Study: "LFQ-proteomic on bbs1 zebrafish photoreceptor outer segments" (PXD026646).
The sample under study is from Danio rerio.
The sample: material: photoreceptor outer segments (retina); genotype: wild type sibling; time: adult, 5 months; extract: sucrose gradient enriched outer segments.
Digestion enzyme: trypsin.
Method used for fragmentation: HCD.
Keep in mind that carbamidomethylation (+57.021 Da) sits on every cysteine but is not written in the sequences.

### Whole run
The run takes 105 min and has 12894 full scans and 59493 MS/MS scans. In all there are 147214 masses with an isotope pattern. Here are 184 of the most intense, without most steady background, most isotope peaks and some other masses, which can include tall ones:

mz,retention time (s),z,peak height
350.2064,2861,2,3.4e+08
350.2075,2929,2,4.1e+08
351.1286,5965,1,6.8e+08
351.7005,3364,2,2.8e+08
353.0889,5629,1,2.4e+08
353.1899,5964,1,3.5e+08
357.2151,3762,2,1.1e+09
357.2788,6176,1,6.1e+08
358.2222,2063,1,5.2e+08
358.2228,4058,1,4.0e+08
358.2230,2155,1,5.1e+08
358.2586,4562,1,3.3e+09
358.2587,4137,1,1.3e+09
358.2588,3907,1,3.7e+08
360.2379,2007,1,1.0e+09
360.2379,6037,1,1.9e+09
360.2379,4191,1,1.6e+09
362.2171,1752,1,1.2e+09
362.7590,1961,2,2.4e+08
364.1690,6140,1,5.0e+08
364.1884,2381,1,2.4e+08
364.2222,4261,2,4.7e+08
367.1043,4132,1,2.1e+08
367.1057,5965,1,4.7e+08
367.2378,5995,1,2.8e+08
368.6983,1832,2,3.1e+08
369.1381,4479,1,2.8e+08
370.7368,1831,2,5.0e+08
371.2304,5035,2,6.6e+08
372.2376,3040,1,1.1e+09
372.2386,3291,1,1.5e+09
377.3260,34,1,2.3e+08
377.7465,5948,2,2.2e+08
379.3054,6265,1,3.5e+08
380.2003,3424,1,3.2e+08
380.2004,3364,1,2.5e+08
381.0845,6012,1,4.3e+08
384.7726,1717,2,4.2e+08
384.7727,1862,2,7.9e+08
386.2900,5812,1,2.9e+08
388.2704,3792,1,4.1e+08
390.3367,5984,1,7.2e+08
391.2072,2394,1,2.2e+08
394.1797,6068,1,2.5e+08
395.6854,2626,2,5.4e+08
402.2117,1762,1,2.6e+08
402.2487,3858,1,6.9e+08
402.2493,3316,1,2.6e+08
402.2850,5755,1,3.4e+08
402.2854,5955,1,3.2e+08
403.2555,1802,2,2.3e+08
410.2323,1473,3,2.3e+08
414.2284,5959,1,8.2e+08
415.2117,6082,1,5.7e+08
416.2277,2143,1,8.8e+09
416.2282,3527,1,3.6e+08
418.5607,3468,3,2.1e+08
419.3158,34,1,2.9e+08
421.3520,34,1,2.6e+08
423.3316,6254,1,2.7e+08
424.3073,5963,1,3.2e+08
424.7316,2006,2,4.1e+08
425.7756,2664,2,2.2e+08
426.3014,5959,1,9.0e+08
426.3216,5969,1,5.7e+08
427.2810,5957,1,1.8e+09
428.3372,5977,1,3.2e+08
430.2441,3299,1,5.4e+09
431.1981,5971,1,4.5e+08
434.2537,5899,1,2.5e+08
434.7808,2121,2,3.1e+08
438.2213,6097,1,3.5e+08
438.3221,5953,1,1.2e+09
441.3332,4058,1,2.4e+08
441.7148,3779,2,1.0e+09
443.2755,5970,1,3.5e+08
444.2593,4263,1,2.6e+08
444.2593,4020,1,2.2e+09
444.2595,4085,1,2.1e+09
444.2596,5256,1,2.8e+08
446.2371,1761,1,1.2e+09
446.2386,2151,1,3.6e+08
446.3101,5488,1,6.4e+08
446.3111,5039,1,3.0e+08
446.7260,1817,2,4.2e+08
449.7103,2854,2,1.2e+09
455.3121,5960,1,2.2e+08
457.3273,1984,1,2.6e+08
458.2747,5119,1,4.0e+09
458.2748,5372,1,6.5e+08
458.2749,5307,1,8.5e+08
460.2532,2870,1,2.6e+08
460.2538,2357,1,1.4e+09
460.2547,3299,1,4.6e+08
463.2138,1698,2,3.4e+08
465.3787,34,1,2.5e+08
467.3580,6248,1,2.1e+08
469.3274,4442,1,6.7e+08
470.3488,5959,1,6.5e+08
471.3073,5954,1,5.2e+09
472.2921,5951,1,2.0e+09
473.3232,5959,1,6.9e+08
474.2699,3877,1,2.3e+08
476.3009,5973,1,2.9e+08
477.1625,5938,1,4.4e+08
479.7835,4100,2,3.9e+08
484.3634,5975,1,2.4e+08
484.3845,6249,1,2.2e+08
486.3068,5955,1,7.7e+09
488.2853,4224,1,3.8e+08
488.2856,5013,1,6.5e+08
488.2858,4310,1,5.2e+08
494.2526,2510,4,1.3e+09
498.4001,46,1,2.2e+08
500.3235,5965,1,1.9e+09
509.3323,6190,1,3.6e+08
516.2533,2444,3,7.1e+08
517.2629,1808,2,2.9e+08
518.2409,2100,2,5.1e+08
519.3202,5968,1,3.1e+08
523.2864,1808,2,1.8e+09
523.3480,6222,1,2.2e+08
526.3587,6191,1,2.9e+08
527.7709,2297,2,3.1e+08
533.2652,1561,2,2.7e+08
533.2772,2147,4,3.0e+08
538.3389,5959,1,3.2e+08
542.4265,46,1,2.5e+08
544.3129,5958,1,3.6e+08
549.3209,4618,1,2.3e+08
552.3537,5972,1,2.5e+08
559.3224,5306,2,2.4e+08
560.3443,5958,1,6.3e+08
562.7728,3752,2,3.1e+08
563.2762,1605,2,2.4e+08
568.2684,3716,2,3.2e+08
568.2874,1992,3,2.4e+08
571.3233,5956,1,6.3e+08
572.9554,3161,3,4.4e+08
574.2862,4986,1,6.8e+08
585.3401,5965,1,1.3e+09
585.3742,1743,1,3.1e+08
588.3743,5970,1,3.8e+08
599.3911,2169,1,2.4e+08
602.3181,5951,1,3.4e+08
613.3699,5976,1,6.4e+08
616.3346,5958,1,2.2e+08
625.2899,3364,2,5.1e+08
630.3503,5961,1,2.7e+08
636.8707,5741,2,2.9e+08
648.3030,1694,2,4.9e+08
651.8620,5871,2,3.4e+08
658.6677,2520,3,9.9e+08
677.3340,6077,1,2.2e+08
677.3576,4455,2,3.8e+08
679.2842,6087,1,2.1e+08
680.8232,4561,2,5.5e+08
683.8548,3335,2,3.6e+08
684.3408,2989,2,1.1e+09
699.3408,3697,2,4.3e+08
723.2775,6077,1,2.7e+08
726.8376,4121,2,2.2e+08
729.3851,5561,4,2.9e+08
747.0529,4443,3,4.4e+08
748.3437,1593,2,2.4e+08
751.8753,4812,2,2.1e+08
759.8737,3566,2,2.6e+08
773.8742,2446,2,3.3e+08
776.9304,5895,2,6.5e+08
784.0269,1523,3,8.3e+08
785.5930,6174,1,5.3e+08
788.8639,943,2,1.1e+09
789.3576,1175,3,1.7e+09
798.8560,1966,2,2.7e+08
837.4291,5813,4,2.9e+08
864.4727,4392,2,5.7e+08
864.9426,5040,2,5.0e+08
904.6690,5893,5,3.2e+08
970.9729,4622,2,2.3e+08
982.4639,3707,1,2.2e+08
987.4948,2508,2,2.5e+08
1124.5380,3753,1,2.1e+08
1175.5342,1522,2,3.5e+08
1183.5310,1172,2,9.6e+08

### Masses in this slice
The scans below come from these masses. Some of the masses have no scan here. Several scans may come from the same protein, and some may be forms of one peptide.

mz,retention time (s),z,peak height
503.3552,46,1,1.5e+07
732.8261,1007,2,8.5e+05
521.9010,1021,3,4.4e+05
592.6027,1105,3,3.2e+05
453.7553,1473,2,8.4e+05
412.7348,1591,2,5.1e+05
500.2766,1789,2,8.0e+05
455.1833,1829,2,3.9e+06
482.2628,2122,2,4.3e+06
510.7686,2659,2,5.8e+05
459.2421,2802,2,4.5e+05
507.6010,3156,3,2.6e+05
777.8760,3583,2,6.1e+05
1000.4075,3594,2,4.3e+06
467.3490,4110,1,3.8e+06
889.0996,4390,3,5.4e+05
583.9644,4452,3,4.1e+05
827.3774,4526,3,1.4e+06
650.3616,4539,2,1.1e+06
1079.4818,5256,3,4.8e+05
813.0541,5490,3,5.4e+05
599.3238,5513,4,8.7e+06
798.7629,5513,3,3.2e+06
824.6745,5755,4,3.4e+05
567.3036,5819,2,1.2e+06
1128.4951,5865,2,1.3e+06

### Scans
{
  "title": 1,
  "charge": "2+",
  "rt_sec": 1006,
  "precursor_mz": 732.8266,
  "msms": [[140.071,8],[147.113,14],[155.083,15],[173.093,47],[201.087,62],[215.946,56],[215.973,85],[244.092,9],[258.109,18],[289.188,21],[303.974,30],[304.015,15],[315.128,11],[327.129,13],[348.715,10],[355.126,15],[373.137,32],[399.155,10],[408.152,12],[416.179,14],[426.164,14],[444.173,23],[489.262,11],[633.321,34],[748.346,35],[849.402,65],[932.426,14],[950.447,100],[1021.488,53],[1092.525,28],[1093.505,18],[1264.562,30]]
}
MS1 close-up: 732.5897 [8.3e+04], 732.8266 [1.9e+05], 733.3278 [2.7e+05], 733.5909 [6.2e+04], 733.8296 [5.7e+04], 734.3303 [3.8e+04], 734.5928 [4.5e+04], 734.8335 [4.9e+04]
Fragment assignments: y1+ +K 147.113 | y3+ +AA 289.188 | y5+ +AE 489.262 | y7+ +GS 633.321 | y8+ +N[Deamidated] 748.346 | y9+ +T 849.402 | y10+ +T 950.447 | y11+ +A 1021.488 | y12+ +A 1092.525 | y14+ +GD 1264.562 | b2+ +AE 201.087 | b3+ +G 258.109 | b4+ +D 373.137 | b5+ +A 444.173 | y10-H2O+ 932.426 | b4-H2O+ 355.126 | b5-H2O+ 426.164 | a2+ 173.093 | a5+ 416.179 | internal GDA 244.092
Potential peptides:
  AEGDAATTN[Deamidated]GSAEAAK	0.99

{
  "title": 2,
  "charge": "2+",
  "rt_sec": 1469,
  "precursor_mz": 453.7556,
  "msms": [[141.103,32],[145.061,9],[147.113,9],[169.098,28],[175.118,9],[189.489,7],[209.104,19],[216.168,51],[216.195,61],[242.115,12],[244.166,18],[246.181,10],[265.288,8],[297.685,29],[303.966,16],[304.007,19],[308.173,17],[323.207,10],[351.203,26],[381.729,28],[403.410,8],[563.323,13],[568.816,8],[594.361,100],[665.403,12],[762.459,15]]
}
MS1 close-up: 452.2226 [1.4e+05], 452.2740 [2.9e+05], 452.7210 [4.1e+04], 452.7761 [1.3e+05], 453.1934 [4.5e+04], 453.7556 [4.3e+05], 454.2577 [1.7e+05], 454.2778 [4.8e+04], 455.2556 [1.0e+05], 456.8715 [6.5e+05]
Fragment assignments: y1+ +K 147.113 | y2+ +P 244.166 | y6+ 594.361 | y6++ 297.685 | y7+ +A 665.403 | y8+ +P 762.459 | y8++ 381.729 | b2+ +GS 145.061 | b3+ +P 242.115 | internal PA-CO 141.103 | internal PA 169.098 | internal PGPV 351.203
Potential peptides:
  GSPAPGPVPK	0.99

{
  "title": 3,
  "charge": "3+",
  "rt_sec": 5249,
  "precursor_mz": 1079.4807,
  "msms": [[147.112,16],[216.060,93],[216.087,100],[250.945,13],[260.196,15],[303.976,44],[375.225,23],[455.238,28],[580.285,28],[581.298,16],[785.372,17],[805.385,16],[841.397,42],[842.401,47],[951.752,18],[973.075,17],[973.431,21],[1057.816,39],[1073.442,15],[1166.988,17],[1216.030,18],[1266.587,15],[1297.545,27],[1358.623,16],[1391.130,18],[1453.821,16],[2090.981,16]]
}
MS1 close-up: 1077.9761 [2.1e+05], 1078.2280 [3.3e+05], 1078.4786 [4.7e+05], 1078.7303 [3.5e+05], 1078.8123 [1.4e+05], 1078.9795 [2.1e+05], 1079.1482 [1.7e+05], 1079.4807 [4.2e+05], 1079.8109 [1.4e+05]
Fragment assignments: none
Potential peptides: no reliable match

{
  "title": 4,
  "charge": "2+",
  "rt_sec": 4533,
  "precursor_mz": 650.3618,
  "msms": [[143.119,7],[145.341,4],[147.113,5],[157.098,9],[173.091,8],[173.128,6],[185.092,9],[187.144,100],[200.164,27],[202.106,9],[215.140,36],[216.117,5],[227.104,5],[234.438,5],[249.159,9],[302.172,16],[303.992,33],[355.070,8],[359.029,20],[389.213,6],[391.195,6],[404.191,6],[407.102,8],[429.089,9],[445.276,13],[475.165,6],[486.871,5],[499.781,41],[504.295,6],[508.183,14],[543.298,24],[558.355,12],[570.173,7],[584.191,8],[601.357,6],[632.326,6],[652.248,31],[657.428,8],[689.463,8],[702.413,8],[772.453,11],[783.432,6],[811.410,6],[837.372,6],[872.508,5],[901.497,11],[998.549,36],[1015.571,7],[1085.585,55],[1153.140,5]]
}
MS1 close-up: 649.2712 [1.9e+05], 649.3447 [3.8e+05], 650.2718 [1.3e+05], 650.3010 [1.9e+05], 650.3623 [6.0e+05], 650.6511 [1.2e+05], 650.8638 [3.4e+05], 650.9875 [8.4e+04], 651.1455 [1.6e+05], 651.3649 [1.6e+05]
Fragment assignments: y1+ +K 147.113 | y4+ +GLQ 445.276 | y5+ +L 558.355 | y6+ +V 657.428 | y7+ +D 772.453 | y8+ +E 901.497 | y9+ +P 998.549 | y9++ 499.781 | y10+ +S 1085.585 | y10++ 543.298 | b2+ +TI 215.140 | b3+ +S 302.172 | a2+ 187.144 | internal SP-CO 157.098 | internal SP 185.092 | internal PE 227.104
Potential peptides:
  TISPEDVLGLQK	0.99

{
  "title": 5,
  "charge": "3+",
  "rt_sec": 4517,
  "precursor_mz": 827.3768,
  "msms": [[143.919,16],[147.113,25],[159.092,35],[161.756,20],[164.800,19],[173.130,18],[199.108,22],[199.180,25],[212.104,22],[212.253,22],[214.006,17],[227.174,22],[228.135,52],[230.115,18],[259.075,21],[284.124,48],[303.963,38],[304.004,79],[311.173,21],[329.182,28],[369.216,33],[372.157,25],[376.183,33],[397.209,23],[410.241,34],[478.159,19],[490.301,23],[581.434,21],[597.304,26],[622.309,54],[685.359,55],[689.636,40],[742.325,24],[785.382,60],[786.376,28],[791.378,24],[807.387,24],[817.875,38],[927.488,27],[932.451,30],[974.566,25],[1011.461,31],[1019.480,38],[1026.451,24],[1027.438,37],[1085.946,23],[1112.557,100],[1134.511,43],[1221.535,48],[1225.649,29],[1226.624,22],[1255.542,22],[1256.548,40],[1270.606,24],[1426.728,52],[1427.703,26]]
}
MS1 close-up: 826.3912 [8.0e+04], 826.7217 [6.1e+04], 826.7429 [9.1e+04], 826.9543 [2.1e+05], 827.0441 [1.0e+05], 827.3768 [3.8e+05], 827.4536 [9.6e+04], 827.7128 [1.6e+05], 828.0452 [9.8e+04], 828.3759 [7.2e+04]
Fragment assignments: y1+ +K 147.113 | y3+ +DN 376.183 | y6+ +YFV 785.382 | y7+ +F 932.451 | y8+ +S 1019.480 | y9+ +D 1134.511 | y10+ +S 1221.535 | b2-H2O+ 259.075 | b3-H2O+ 372.157 | b8-H2O+ 1011.461
Potential peptides:
  EM[Oxidation]ILHPYETQSDSFYFVDNK with an M+1 precursor	0.90

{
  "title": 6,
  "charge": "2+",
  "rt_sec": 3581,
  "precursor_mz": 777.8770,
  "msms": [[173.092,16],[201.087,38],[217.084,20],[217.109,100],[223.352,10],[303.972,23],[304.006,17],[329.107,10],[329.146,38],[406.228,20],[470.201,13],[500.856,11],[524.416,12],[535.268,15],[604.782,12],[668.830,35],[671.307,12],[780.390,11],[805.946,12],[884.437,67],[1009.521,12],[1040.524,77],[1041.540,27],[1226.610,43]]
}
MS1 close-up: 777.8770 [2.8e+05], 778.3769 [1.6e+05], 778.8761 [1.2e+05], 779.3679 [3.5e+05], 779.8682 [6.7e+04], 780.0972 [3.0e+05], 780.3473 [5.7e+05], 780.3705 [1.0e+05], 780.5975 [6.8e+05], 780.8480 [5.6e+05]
Fragment assignments: y4+ 406.228 | y5+ +E 535.268 | y8+ +SYV 884.437 | y10+ +GV 1040.524 | y11+ +W 1226.610 | b2+ +AE 201.087 | b3+ +Q 329.146 | b6+ +WGV 671.307 | y7-NH3+ 780.390 | y12-H2O++ 668.830 | a2+ 173.092
Potential peptides:
  AEQWGVSYVETSAK	0.90

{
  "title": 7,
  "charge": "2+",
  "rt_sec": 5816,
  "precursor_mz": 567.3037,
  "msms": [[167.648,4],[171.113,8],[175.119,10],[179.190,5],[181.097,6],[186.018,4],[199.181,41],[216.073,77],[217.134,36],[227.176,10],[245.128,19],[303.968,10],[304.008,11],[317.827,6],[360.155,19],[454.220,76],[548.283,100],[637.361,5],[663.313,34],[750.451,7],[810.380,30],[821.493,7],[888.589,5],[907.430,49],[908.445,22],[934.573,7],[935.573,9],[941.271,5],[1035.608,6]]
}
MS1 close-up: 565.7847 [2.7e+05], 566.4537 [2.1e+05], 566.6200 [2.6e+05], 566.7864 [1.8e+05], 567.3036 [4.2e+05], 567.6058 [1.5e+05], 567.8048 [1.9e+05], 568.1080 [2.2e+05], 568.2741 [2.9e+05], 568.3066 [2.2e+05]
Fragment assignments: y1+ +R 175.119 | y4+ +PFE 548.283 | y5+ +D 663.313 | y6+ +F 810.380 | y7+ +P 907.430 | y7++ 454.220 | b2+ +LL 227.176 | a2+ 199.181 | internal PF-CO 217.134 | internal PF 245.128 | internal PFD 360.155
Potential peptides:
  LLPFDPFER	0.99

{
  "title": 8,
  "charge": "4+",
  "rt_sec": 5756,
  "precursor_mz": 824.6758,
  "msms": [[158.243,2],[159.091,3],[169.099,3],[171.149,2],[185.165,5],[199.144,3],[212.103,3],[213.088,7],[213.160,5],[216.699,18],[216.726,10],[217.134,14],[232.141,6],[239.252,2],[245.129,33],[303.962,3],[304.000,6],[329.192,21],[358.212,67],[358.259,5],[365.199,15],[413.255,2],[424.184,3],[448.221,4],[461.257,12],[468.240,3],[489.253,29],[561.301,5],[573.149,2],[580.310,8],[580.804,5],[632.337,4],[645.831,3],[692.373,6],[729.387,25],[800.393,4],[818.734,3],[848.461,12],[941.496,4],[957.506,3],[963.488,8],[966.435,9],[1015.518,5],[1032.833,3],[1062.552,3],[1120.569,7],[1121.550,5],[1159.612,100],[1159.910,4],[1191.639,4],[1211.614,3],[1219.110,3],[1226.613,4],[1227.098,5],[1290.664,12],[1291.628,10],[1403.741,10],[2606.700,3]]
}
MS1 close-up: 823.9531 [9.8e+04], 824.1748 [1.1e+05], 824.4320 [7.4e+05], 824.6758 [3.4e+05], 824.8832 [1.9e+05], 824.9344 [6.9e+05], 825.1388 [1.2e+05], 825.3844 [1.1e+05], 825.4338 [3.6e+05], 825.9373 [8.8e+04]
Fragment assignments: y2+ +GR 232.141 | y4+ +TD 448.221 | y5+ +L 561.301 | y6+ +A 632.337 | y7+ +P 729.387 | y7++ 365.199 | y9+ +DI 957.506 | b2+ +VV 199.144 | b20++ 1120.569 | b22++ +PD 1226.613 | b17-H2O++ 941.496 | a2+ 171.149 | immonium W 159.091
Potential peptides:
  VVLSLEHGVWAPNVHFNEPNPDIPALTDGR with an M+2 precursor	0.85

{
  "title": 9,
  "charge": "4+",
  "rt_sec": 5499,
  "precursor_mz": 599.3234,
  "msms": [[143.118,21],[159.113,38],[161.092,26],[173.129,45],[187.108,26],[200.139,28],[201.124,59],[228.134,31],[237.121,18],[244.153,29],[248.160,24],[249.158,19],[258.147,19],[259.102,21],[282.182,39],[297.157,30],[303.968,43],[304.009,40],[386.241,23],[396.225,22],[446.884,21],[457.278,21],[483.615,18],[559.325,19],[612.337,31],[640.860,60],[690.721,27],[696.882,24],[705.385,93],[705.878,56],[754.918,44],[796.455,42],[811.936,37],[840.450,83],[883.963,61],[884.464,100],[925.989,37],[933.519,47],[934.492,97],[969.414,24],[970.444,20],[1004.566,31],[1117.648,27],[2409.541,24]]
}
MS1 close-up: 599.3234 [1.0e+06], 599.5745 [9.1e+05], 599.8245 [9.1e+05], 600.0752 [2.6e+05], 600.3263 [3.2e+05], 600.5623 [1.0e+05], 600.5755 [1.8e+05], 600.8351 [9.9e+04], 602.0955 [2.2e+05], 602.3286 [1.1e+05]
Fragment assignments: y2+ +TK 248.160 | y5+ +HQV 612.337 | y7+ +AI 796.455 | y8+ +H 933.519 | y9+ +A 1004.566 | y10+ +L 1117.648 | y10++ 559.325 | y11++ +Y 640.860 | y12++ +E 705.385 | y13++ +V 754.918 | y14++ +N 811.936 | y15++ +G 840.450 | y16++ +S 883.963 | y17++ +T 934.492 | b2+ +IS 201.124 | y4-H2O+ 457.278 | y17-NH3++ 925.989 | b3-H2O+ 282.182 | a2+ 173.129 | internal SV-CO 159.113 | internal SV 187.108 | internal QV-CO 200.139 | internal QV 228.134 | internal SVA 258.147 | internal SGN 259.102 | y16++ isotope 884.464
Potential peptides:
  ISVAGVTSGNVEYLAHAIHQVTK	0.99

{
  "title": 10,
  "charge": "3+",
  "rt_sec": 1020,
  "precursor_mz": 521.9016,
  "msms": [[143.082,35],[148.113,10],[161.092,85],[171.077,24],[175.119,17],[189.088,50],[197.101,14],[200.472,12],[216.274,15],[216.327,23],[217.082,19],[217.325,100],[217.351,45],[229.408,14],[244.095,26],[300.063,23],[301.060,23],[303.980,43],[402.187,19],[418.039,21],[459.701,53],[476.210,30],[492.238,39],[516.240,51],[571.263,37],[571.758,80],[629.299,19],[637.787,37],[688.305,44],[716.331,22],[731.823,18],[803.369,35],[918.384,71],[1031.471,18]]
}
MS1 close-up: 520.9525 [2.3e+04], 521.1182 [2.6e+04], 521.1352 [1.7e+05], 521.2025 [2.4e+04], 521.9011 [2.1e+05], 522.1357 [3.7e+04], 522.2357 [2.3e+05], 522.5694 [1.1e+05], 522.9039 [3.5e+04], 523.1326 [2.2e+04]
Fragment assignments: y1+ +R 175.119 | y4+ +STE 492.238 | y5+ +H 629.299 | y6+ +S 716.331 | y7+ +S 803.369 | y7++ 402.187 | y8+ +D 918.384 | y8++ 459.701 | y9+ +I 1031.471 | y9++ 516.240 | y11++ +DQ 637.787 | y12++ +T 688.305 | y13++ +S 731.823 | b2+ +TS 189.088 | y10-H2O++ 571.263 | y10-NH3++ 571.758 | b2-H2O+ 171.077 | a2+ 161.092 | internal TD 217.082
Potential peptides:
  TSTDQIDSSHSTER	0.99

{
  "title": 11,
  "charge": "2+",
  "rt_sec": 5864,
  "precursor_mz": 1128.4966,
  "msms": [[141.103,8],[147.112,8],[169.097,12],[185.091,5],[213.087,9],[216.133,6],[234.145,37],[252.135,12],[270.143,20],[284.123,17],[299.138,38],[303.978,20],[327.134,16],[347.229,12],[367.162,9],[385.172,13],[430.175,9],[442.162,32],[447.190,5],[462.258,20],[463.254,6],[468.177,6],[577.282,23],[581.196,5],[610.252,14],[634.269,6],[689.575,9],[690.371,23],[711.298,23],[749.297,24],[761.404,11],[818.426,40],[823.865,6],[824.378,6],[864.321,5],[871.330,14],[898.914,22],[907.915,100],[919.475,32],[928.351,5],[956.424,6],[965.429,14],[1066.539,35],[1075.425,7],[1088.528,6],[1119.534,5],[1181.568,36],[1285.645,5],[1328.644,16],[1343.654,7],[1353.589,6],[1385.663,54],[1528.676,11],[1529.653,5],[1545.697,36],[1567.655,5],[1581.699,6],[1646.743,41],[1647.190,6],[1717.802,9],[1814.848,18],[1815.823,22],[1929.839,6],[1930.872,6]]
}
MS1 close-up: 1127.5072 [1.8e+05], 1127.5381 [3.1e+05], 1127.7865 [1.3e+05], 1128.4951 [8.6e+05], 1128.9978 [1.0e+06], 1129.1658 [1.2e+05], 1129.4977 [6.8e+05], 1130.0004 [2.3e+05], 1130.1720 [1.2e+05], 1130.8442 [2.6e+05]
Fragment assignments: y1+ +K 147.112 | y2+ +S 234.145 | y3+ +I 347.229 | y4+ +D 462.258 | y5+ +D 577.282 | y6+ +L 690.371 | y7+ +A 761.404 | y8+ +G 818.426 | y9+ +T 919.475 | y10+ +F 1066.539 | y11+ +D 1181.568 | y12+ +F 1328.644 | y13+ +G 1385.663 | y14+ +C 1545.697 | y15+ +T 1646.743 | y15++ 823.865 | y16+ +A 1717.802 | y17+ +P 1814.848 | y17++ 907.915 | y18+ +D 1929.839 | y18++ 965.429 | b2+ +YY 327.134 | b3+ +D 442.162 | b5+ +PA 610.252 | b6+ +T 711.298 | b7+ +C 871.330 | b8+ +G 928.351 | b9+ +F 1075.425 | y2-H2O+ 216.133 | y14-NH3+ 1528.676 | y17-H2O++ 898.914 | y18-H2O++ 956.424 | a2+ 299.138 | internal PA-CO 141.103 | internal PA 169.097 | internal DP-CO 185.091 | internal DP 213.087 | internal PAT-H2O 252.135 | internal PAT 270.143 | internal DPA 284.123 | internal DPAT 385.172 | internal PATC 430.175 | internal YDPA 447.190 | internal PATCGF 634.269
Potential peptides:
  YYDPATCGFDFTGALDDISK	0.99

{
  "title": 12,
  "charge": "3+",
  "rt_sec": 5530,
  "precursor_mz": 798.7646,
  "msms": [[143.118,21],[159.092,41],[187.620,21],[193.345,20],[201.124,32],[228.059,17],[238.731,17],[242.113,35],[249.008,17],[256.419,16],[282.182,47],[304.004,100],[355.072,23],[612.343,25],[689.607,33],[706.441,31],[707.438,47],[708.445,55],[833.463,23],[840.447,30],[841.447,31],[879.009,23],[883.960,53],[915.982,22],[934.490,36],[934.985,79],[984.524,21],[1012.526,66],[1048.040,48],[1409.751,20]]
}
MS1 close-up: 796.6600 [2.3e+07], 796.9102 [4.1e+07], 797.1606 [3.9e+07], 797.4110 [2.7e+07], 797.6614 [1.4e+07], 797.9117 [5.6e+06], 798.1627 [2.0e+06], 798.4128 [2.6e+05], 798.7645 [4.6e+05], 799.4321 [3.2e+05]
Same neutral mass as scan 9, at another charge. The peaks in common include that scan's b2+, y5+, y15++, y16++ and y17++.
Fragment assignments: y5+ 612.343 | y12+ 1409.751 | y15++ +GNV 840.447 | y16++ +S 883.960 | y17++ +T 934.490 | y19++ +GV 1012.526 | y20++ +A 1048.040 | b2+ +IS 201.124 | b3-H2O+ 282.182 | y17++ isotope 934.985
Potential peptides:
  ISVAGVTSGNVEYLAHAIHQVTK	0.90

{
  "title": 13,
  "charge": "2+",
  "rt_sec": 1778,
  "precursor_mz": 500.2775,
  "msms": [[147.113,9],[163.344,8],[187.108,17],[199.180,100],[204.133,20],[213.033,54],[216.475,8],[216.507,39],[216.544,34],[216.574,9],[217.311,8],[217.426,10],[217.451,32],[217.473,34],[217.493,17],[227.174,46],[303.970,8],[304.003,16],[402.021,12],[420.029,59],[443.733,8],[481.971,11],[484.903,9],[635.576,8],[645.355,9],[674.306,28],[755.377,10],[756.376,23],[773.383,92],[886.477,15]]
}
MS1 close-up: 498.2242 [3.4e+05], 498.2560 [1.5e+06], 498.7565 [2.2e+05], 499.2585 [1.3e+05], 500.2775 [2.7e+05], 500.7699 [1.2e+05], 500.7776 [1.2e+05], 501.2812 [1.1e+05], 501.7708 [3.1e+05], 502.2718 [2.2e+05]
Fragment assignments: y1+ +K 147.113 | y7+ 773.383 | y8+ +L 886.477 | y8++ 443.733 | b2+ +LL 227.174 | b7+ 756.376 | y7-H2O+ 755.377 | a2+ 199.180
Potential peptides:
  LLESAQNPK	0.40

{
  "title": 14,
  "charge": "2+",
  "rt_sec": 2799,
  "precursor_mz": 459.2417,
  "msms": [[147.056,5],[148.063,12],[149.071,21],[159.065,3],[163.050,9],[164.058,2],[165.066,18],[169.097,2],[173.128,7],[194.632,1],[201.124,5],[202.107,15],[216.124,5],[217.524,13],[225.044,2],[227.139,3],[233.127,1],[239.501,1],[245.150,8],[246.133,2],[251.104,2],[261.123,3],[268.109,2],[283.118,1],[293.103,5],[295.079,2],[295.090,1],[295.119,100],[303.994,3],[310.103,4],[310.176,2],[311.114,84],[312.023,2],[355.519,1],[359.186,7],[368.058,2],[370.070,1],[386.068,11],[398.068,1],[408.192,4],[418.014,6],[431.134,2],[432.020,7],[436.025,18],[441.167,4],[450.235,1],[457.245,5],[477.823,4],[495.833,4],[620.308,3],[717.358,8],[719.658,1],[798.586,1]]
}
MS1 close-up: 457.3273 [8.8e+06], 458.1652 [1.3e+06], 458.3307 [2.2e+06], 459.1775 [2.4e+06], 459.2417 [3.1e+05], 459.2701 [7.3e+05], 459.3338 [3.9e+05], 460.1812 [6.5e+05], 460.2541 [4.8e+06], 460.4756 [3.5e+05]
Fragment assignments: y2+ +YK 310.176 | y3+ +F 457.245 | y4+ +Y 620.308 | y5+ +P 717.358 | y5++ 359.186 | b2+ +VT 201.124 | a2+ 173.128 | p-H2O++ 450.235
Potential peptides:
  VTPYFYK	0.90

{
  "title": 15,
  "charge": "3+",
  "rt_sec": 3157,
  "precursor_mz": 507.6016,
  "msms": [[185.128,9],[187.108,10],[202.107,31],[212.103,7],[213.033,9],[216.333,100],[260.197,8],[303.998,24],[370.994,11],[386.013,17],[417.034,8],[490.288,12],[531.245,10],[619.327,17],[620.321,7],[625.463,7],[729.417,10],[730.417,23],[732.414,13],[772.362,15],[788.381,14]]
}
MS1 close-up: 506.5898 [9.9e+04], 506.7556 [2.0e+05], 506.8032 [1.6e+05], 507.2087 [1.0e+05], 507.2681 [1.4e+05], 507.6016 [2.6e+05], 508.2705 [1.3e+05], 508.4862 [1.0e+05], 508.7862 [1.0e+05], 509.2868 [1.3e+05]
Fragment assignments: y2+ +LK 260.197 | y4+ +TE 490.288 | y5+ +E 619.327 | y6+ +L 732.414 | b5+ 531.245 | b8+ +VSA 788.381
Potential peptides:
  TKGEDVSALETELK with an M+1 precursor	0.90

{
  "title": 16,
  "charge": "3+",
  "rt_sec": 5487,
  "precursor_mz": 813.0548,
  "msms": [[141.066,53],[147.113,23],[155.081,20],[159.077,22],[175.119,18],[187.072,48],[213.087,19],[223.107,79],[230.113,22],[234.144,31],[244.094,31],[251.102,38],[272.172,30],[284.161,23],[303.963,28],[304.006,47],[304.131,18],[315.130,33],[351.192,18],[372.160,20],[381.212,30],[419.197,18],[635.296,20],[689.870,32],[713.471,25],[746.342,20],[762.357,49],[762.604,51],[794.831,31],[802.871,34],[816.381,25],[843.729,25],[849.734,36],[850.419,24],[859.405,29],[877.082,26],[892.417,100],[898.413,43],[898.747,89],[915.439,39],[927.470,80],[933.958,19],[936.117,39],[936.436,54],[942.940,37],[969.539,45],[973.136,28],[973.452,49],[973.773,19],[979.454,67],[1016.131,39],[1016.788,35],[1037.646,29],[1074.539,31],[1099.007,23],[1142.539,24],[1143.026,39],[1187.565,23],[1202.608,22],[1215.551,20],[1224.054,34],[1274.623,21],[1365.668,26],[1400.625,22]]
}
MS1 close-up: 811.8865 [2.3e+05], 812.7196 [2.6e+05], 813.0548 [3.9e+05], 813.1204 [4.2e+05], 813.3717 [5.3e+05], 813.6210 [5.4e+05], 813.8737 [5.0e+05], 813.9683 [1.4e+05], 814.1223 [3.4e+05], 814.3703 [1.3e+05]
Fragment assignments: y1+ +R 175.119 | y5++ 351.192 | y7+ +PE 927.470 | y8+ +F 1074.539 | y9+ +Q 1202.608 | y10+ +Y 1365.668 | y14++ 892.417 | y15++ +T 942.940 | b2+ +SY 251.102 | y15-H2O++ 933.958 | b6-H2O+ 635.296 | a2+ 223.107
Potential peptides:
  SYTSLTPGYTYQFPEFHLER with an M+1 precursor	0.90

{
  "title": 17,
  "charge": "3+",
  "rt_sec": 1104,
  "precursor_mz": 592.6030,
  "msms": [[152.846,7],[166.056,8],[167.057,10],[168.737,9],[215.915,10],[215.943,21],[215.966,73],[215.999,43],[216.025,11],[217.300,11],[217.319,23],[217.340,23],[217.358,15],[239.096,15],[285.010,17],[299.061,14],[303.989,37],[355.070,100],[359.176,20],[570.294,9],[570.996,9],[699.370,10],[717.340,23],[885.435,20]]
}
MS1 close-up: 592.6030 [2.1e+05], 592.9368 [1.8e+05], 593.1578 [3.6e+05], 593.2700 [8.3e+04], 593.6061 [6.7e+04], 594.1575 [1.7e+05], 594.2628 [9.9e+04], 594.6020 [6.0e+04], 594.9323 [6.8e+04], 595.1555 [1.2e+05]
Fragment assignments: y6+ 717.340 | y6++ 359.176 | y8+ +PA 885.435
Potential peptides:
  QTEETNSTPAPSEQKE	0.60

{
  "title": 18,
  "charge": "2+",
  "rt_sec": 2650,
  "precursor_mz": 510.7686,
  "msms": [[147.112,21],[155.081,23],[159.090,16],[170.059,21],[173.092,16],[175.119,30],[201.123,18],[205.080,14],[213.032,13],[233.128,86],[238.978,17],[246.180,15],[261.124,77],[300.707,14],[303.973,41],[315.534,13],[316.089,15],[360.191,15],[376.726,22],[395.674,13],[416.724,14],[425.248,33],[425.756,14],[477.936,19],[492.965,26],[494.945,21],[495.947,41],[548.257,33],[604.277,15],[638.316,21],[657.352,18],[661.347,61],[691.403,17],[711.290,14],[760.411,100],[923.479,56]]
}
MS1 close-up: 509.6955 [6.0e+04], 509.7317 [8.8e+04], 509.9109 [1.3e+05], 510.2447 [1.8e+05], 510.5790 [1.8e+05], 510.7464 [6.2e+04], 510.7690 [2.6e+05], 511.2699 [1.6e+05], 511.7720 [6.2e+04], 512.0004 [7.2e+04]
Fragment assignments: y1+ +R 175.119 | y4+ +NCV 548.257 | y5+ +L 661.347 | y6+ +V 760.411 | y7+ +Y 923.479 | b2+ +PY 261.124 | b3+ +V 360.191 | a2+ 233.128
Potential peptides:
  PYVLNCVR	0.99

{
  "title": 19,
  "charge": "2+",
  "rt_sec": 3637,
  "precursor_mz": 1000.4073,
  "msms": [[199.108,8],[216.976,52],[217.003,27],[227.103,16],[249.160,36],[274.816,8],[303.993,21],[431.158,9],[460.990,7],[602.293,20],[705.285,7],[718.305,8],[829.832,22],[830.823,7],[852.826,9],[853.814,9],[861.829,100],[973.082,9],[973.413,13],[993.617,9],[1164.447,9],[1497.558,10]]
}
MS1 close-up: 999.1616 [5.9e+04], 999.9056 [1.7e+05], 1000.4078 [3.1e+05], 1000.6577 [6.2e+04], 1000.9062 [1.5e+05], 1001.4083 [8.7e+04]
Fragment assignments: none
Potential peptides: unidentified

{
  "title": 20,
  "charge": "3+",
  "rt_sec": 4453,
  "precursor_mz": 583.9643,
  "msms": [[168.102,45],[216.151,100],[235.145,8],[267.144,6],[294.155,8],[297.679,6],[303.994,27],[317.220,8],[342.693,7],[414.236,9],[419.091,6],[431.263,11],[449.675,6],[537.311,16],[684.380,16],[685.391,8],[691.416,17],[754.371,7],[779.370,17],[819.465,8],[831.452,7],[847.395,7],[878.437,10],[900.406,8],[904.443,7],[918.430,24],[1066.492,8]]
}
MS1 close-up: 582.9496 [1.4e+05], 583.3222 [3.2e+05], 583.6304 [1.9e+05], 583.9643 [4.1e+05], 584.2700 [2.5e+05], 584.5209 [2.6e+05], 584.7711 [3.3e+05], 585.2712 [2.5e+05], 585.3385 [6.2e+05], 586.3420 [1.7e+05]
Fragment assignments: y5+ 537.311 | y6+ +F 684.380 | y6++ 342.693 | y7+ +F 831.452 | b7+ 847.395 | b8+ +A 918.430 | b8-H2O+ 900.406 | internal GVH 294.155
Potential peptides:
  EIDRFDAAFFGVHPK with an M+1 precursor	0.90

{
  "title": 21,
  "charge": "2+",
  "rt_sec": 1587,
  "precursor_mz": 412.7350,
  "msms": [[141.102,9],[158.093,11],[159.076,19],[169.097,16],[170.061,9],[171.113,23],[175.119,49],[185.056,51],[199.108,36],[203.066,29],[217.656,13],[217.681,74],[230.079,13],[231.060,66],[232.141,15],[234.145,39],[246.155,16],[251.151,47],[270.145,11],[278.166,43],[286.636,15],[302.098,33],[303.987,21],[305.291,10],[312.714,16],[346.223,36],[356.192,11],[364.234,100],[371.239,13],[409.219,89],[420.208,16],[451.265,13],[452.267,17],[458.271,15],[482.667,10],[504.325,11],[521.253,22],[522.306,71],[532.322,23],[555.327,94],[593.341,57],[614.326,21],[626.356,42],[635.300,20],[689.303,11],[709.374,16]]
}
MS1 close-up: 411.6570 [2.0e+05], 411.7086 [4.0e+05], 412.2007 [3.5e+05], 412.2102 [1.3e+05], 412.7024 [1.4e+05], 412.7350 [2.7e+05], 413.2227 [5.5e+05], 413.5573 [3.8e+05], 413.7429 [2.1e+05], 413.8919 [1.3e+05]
Fragment assignments: y1+ +R 175.119 | y3+ +VP 371.239 | y4+ +S 458.271 | y5+ +P 555.327 | y5++ 278.166 | y6+ +A 626.356 | b2+ +TP 199.108 | b3+ +A 270.145 | y1-NH3+ 158.093 | a2+ 171.113
Potential peptides:
  TPAPSVPR	0.98
Probably mixed in: DDALYAR, charge 2, m/z 412.20; its peaks: b2+ 231.060 | y2+ 246.155 | b3+ 302.098 | y3+ 409.219 | y4+ 522.306 | y5+ 593.341

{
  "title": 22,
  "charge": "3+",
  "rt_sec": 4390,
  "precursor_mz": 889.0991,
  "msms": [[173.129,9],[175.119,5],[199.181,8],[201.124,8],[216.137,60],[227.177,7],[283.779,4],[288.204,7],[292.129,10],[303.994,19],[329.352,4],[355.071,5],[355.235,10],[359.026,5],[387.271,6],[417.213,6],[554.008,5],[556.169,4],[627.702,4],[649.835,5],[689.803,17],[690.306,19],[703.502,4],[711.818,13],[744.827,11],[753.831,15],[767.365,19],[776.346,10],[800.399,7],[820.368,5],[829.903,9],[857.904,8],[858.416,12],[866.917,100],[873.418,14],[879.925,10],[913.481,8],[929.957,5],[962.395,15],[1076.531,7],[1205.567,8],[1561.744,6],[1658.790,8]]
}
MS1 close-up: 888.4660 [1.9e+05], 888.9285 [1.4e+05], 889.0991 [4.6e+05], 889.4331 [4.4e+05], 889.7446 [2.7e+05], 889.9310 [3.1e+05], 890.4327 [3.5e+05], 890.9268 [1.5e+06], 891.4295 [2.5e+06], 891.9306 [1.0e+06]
Fragment assignments: y8+ 800.399 | y9+ +I 913.481 | y10+ +Y 1076.531 | y11+ +E 1205.567 | y14+ +EQV 1561.744 | y15+ +P 1658.790 | y15++ 829.903 | y16++ +S 873.418 | y17++ +I 929.957 | b2+ +SL 201.124 | a2+ 173.129
Potential peptides:
  SLYQEANISPEQVEYIEAHGTGTK with an M+1 precursor	0.90

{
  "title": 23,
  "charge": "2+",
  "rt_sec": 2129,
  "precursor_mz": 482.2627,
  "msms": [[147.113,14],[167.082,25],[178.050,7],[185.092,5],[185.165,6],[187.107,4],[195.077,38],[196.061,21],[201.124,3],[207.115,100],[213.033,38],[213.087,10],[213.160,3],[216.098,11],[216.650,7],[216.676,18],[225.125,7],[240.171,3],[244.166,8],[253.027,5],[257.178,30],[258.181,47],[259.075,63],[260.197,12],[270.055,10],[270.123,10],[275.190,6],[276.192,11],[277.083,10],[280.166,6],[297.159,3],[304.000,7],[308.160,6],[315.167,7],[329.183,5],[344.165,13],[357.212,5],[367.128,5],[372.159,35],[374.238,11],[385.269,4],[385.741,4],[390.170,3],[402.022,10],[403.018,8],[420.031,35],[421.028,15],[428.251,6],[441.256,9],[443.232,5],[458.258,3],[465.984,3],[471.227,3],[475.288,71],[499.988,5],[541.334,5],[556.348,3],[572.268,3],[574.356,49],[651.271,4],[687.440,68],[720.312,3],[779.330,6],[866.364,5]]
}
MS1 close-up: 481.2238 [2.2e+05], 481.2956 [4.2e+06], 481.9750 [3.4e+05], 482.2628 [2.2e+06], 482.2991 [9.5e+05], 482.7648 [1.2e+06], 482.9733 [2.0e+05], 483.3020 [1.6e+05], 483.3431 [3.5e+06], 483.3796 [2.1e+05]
Fragment assignments: y1+ +K 147.113 | y2+ +L 260.197 | y3+ +N 374.238 | y4+ +T 475.288 | y5+ +V 574.356 | y6+ +L 687.440 | b2+ +EM[Oxidation] 277.083 | b3+ +L 390.170 | y3-NH3+ 357.212 | y4-NH3+ 458.258 | y5-H2O+ 556.348 | b2-CH4SO+ 213.087 | b2-H2O+ 259.075 | b3-H2O+ 372.159 | b4-H2O+ 471.227 | internal VTN 315.167 | internal TNL 329.183 | internal LVTN 428.251
Potential peptides:
  EM[Oxidation]LVTNLK	0.99

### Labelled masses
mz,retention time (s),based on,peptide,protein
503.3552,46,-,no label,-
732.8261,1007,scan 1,AEGDAATTN[Deamidated]GSAEAAK,marcksl1b
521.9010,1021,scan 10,TSTDQIDSSHSTER,rtn1b
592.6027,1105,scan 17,QTEETNSTPAPSEQKE (uncertain),"marcksl1b, if the peptide is right"
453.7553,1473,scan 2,GSPAPGPVPK,gsto1
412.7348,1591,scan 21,TPAPSVPR,fasn
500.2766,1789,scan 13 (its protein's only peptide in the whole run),LLESAQNPK (only a guess),"tcea3, if the peptide is right (rests on one peptide)"
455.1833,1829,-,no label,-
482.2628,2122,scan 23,EM[Oxidation]LVTNLK,got2b
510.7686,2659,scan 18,PYVLNCVR,got2b
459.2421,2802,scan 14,VTPYFYK,gsto1
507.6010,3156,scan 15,TKGEDVSALETELK with an M+1 precursor,gsto1
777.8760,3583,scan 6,AEQWGVSYVETSAK,a variant or close relative of ralba
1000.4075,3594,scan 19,no label,-
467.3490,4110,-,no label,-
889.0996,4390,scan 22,SLYQEANISPEQVEYIEAHGTGTK with an M+1 precursor,fasn
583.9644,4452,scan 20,EIDRFDAAFFGVHPK with an M+1 precursor,fasn
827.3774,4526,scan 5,EM[Oxidation]ILHPYETQSDSFYFVDNK with an M+1 precursor,unc119a2
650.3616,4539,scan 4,TISPEDVLGLQK,unc119a2
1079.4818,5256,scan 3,no label,-
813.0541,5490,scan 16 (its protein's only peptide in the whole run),SYTSLTPGYTYQFPEFHLER with an M+1 precursor,msi1b (rests on one peptide)
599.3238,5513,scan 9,ISVAGVTSGNVEYLAHAIHQVTK,got2b
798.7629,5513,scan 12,ISVAGVTSGNVEYLAHAIHQVTK,got2b
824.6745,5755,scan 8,VVLSLEHGVWAPNVHFNEPNPDIPALTDGR with an M+2 precursor,fasn
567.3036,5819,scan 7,LLPFDPFER,gsto1
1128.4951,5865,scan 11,YYDPATCGFDFTGALDDISK,got2b

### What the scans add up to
- Scans 2, 7, 14 and 15: 4 peptides of Glutathione S-transferase omega (gsto1, Q6DHK5). These scans cover residues 11-20, 101-109, 122-128 and 134-147 of its 240 residues.
- Scans 4 and 5: 2 peptides of Protein unc-119 homolog A (unc119a2, Q1RM42). These scans cover residues 85-96 and 230-249 of its 264 residues.
- Scans 8, 20, 21 and 22: 4 peptides of Fatty acid synthase (fasn, A0AC58GYB1). These scans cover residues 56-70, 275-298, 344-373 and 415-422 of its 2511 residues.
- Scans 9, 11, 12, 18 and 23: 4 peptides of Aspartate aminotransferase (got2b, Q7ZWF5). These scans cover residues 72-79, 179-198, 354-361 and 406-428 of its 428 residues.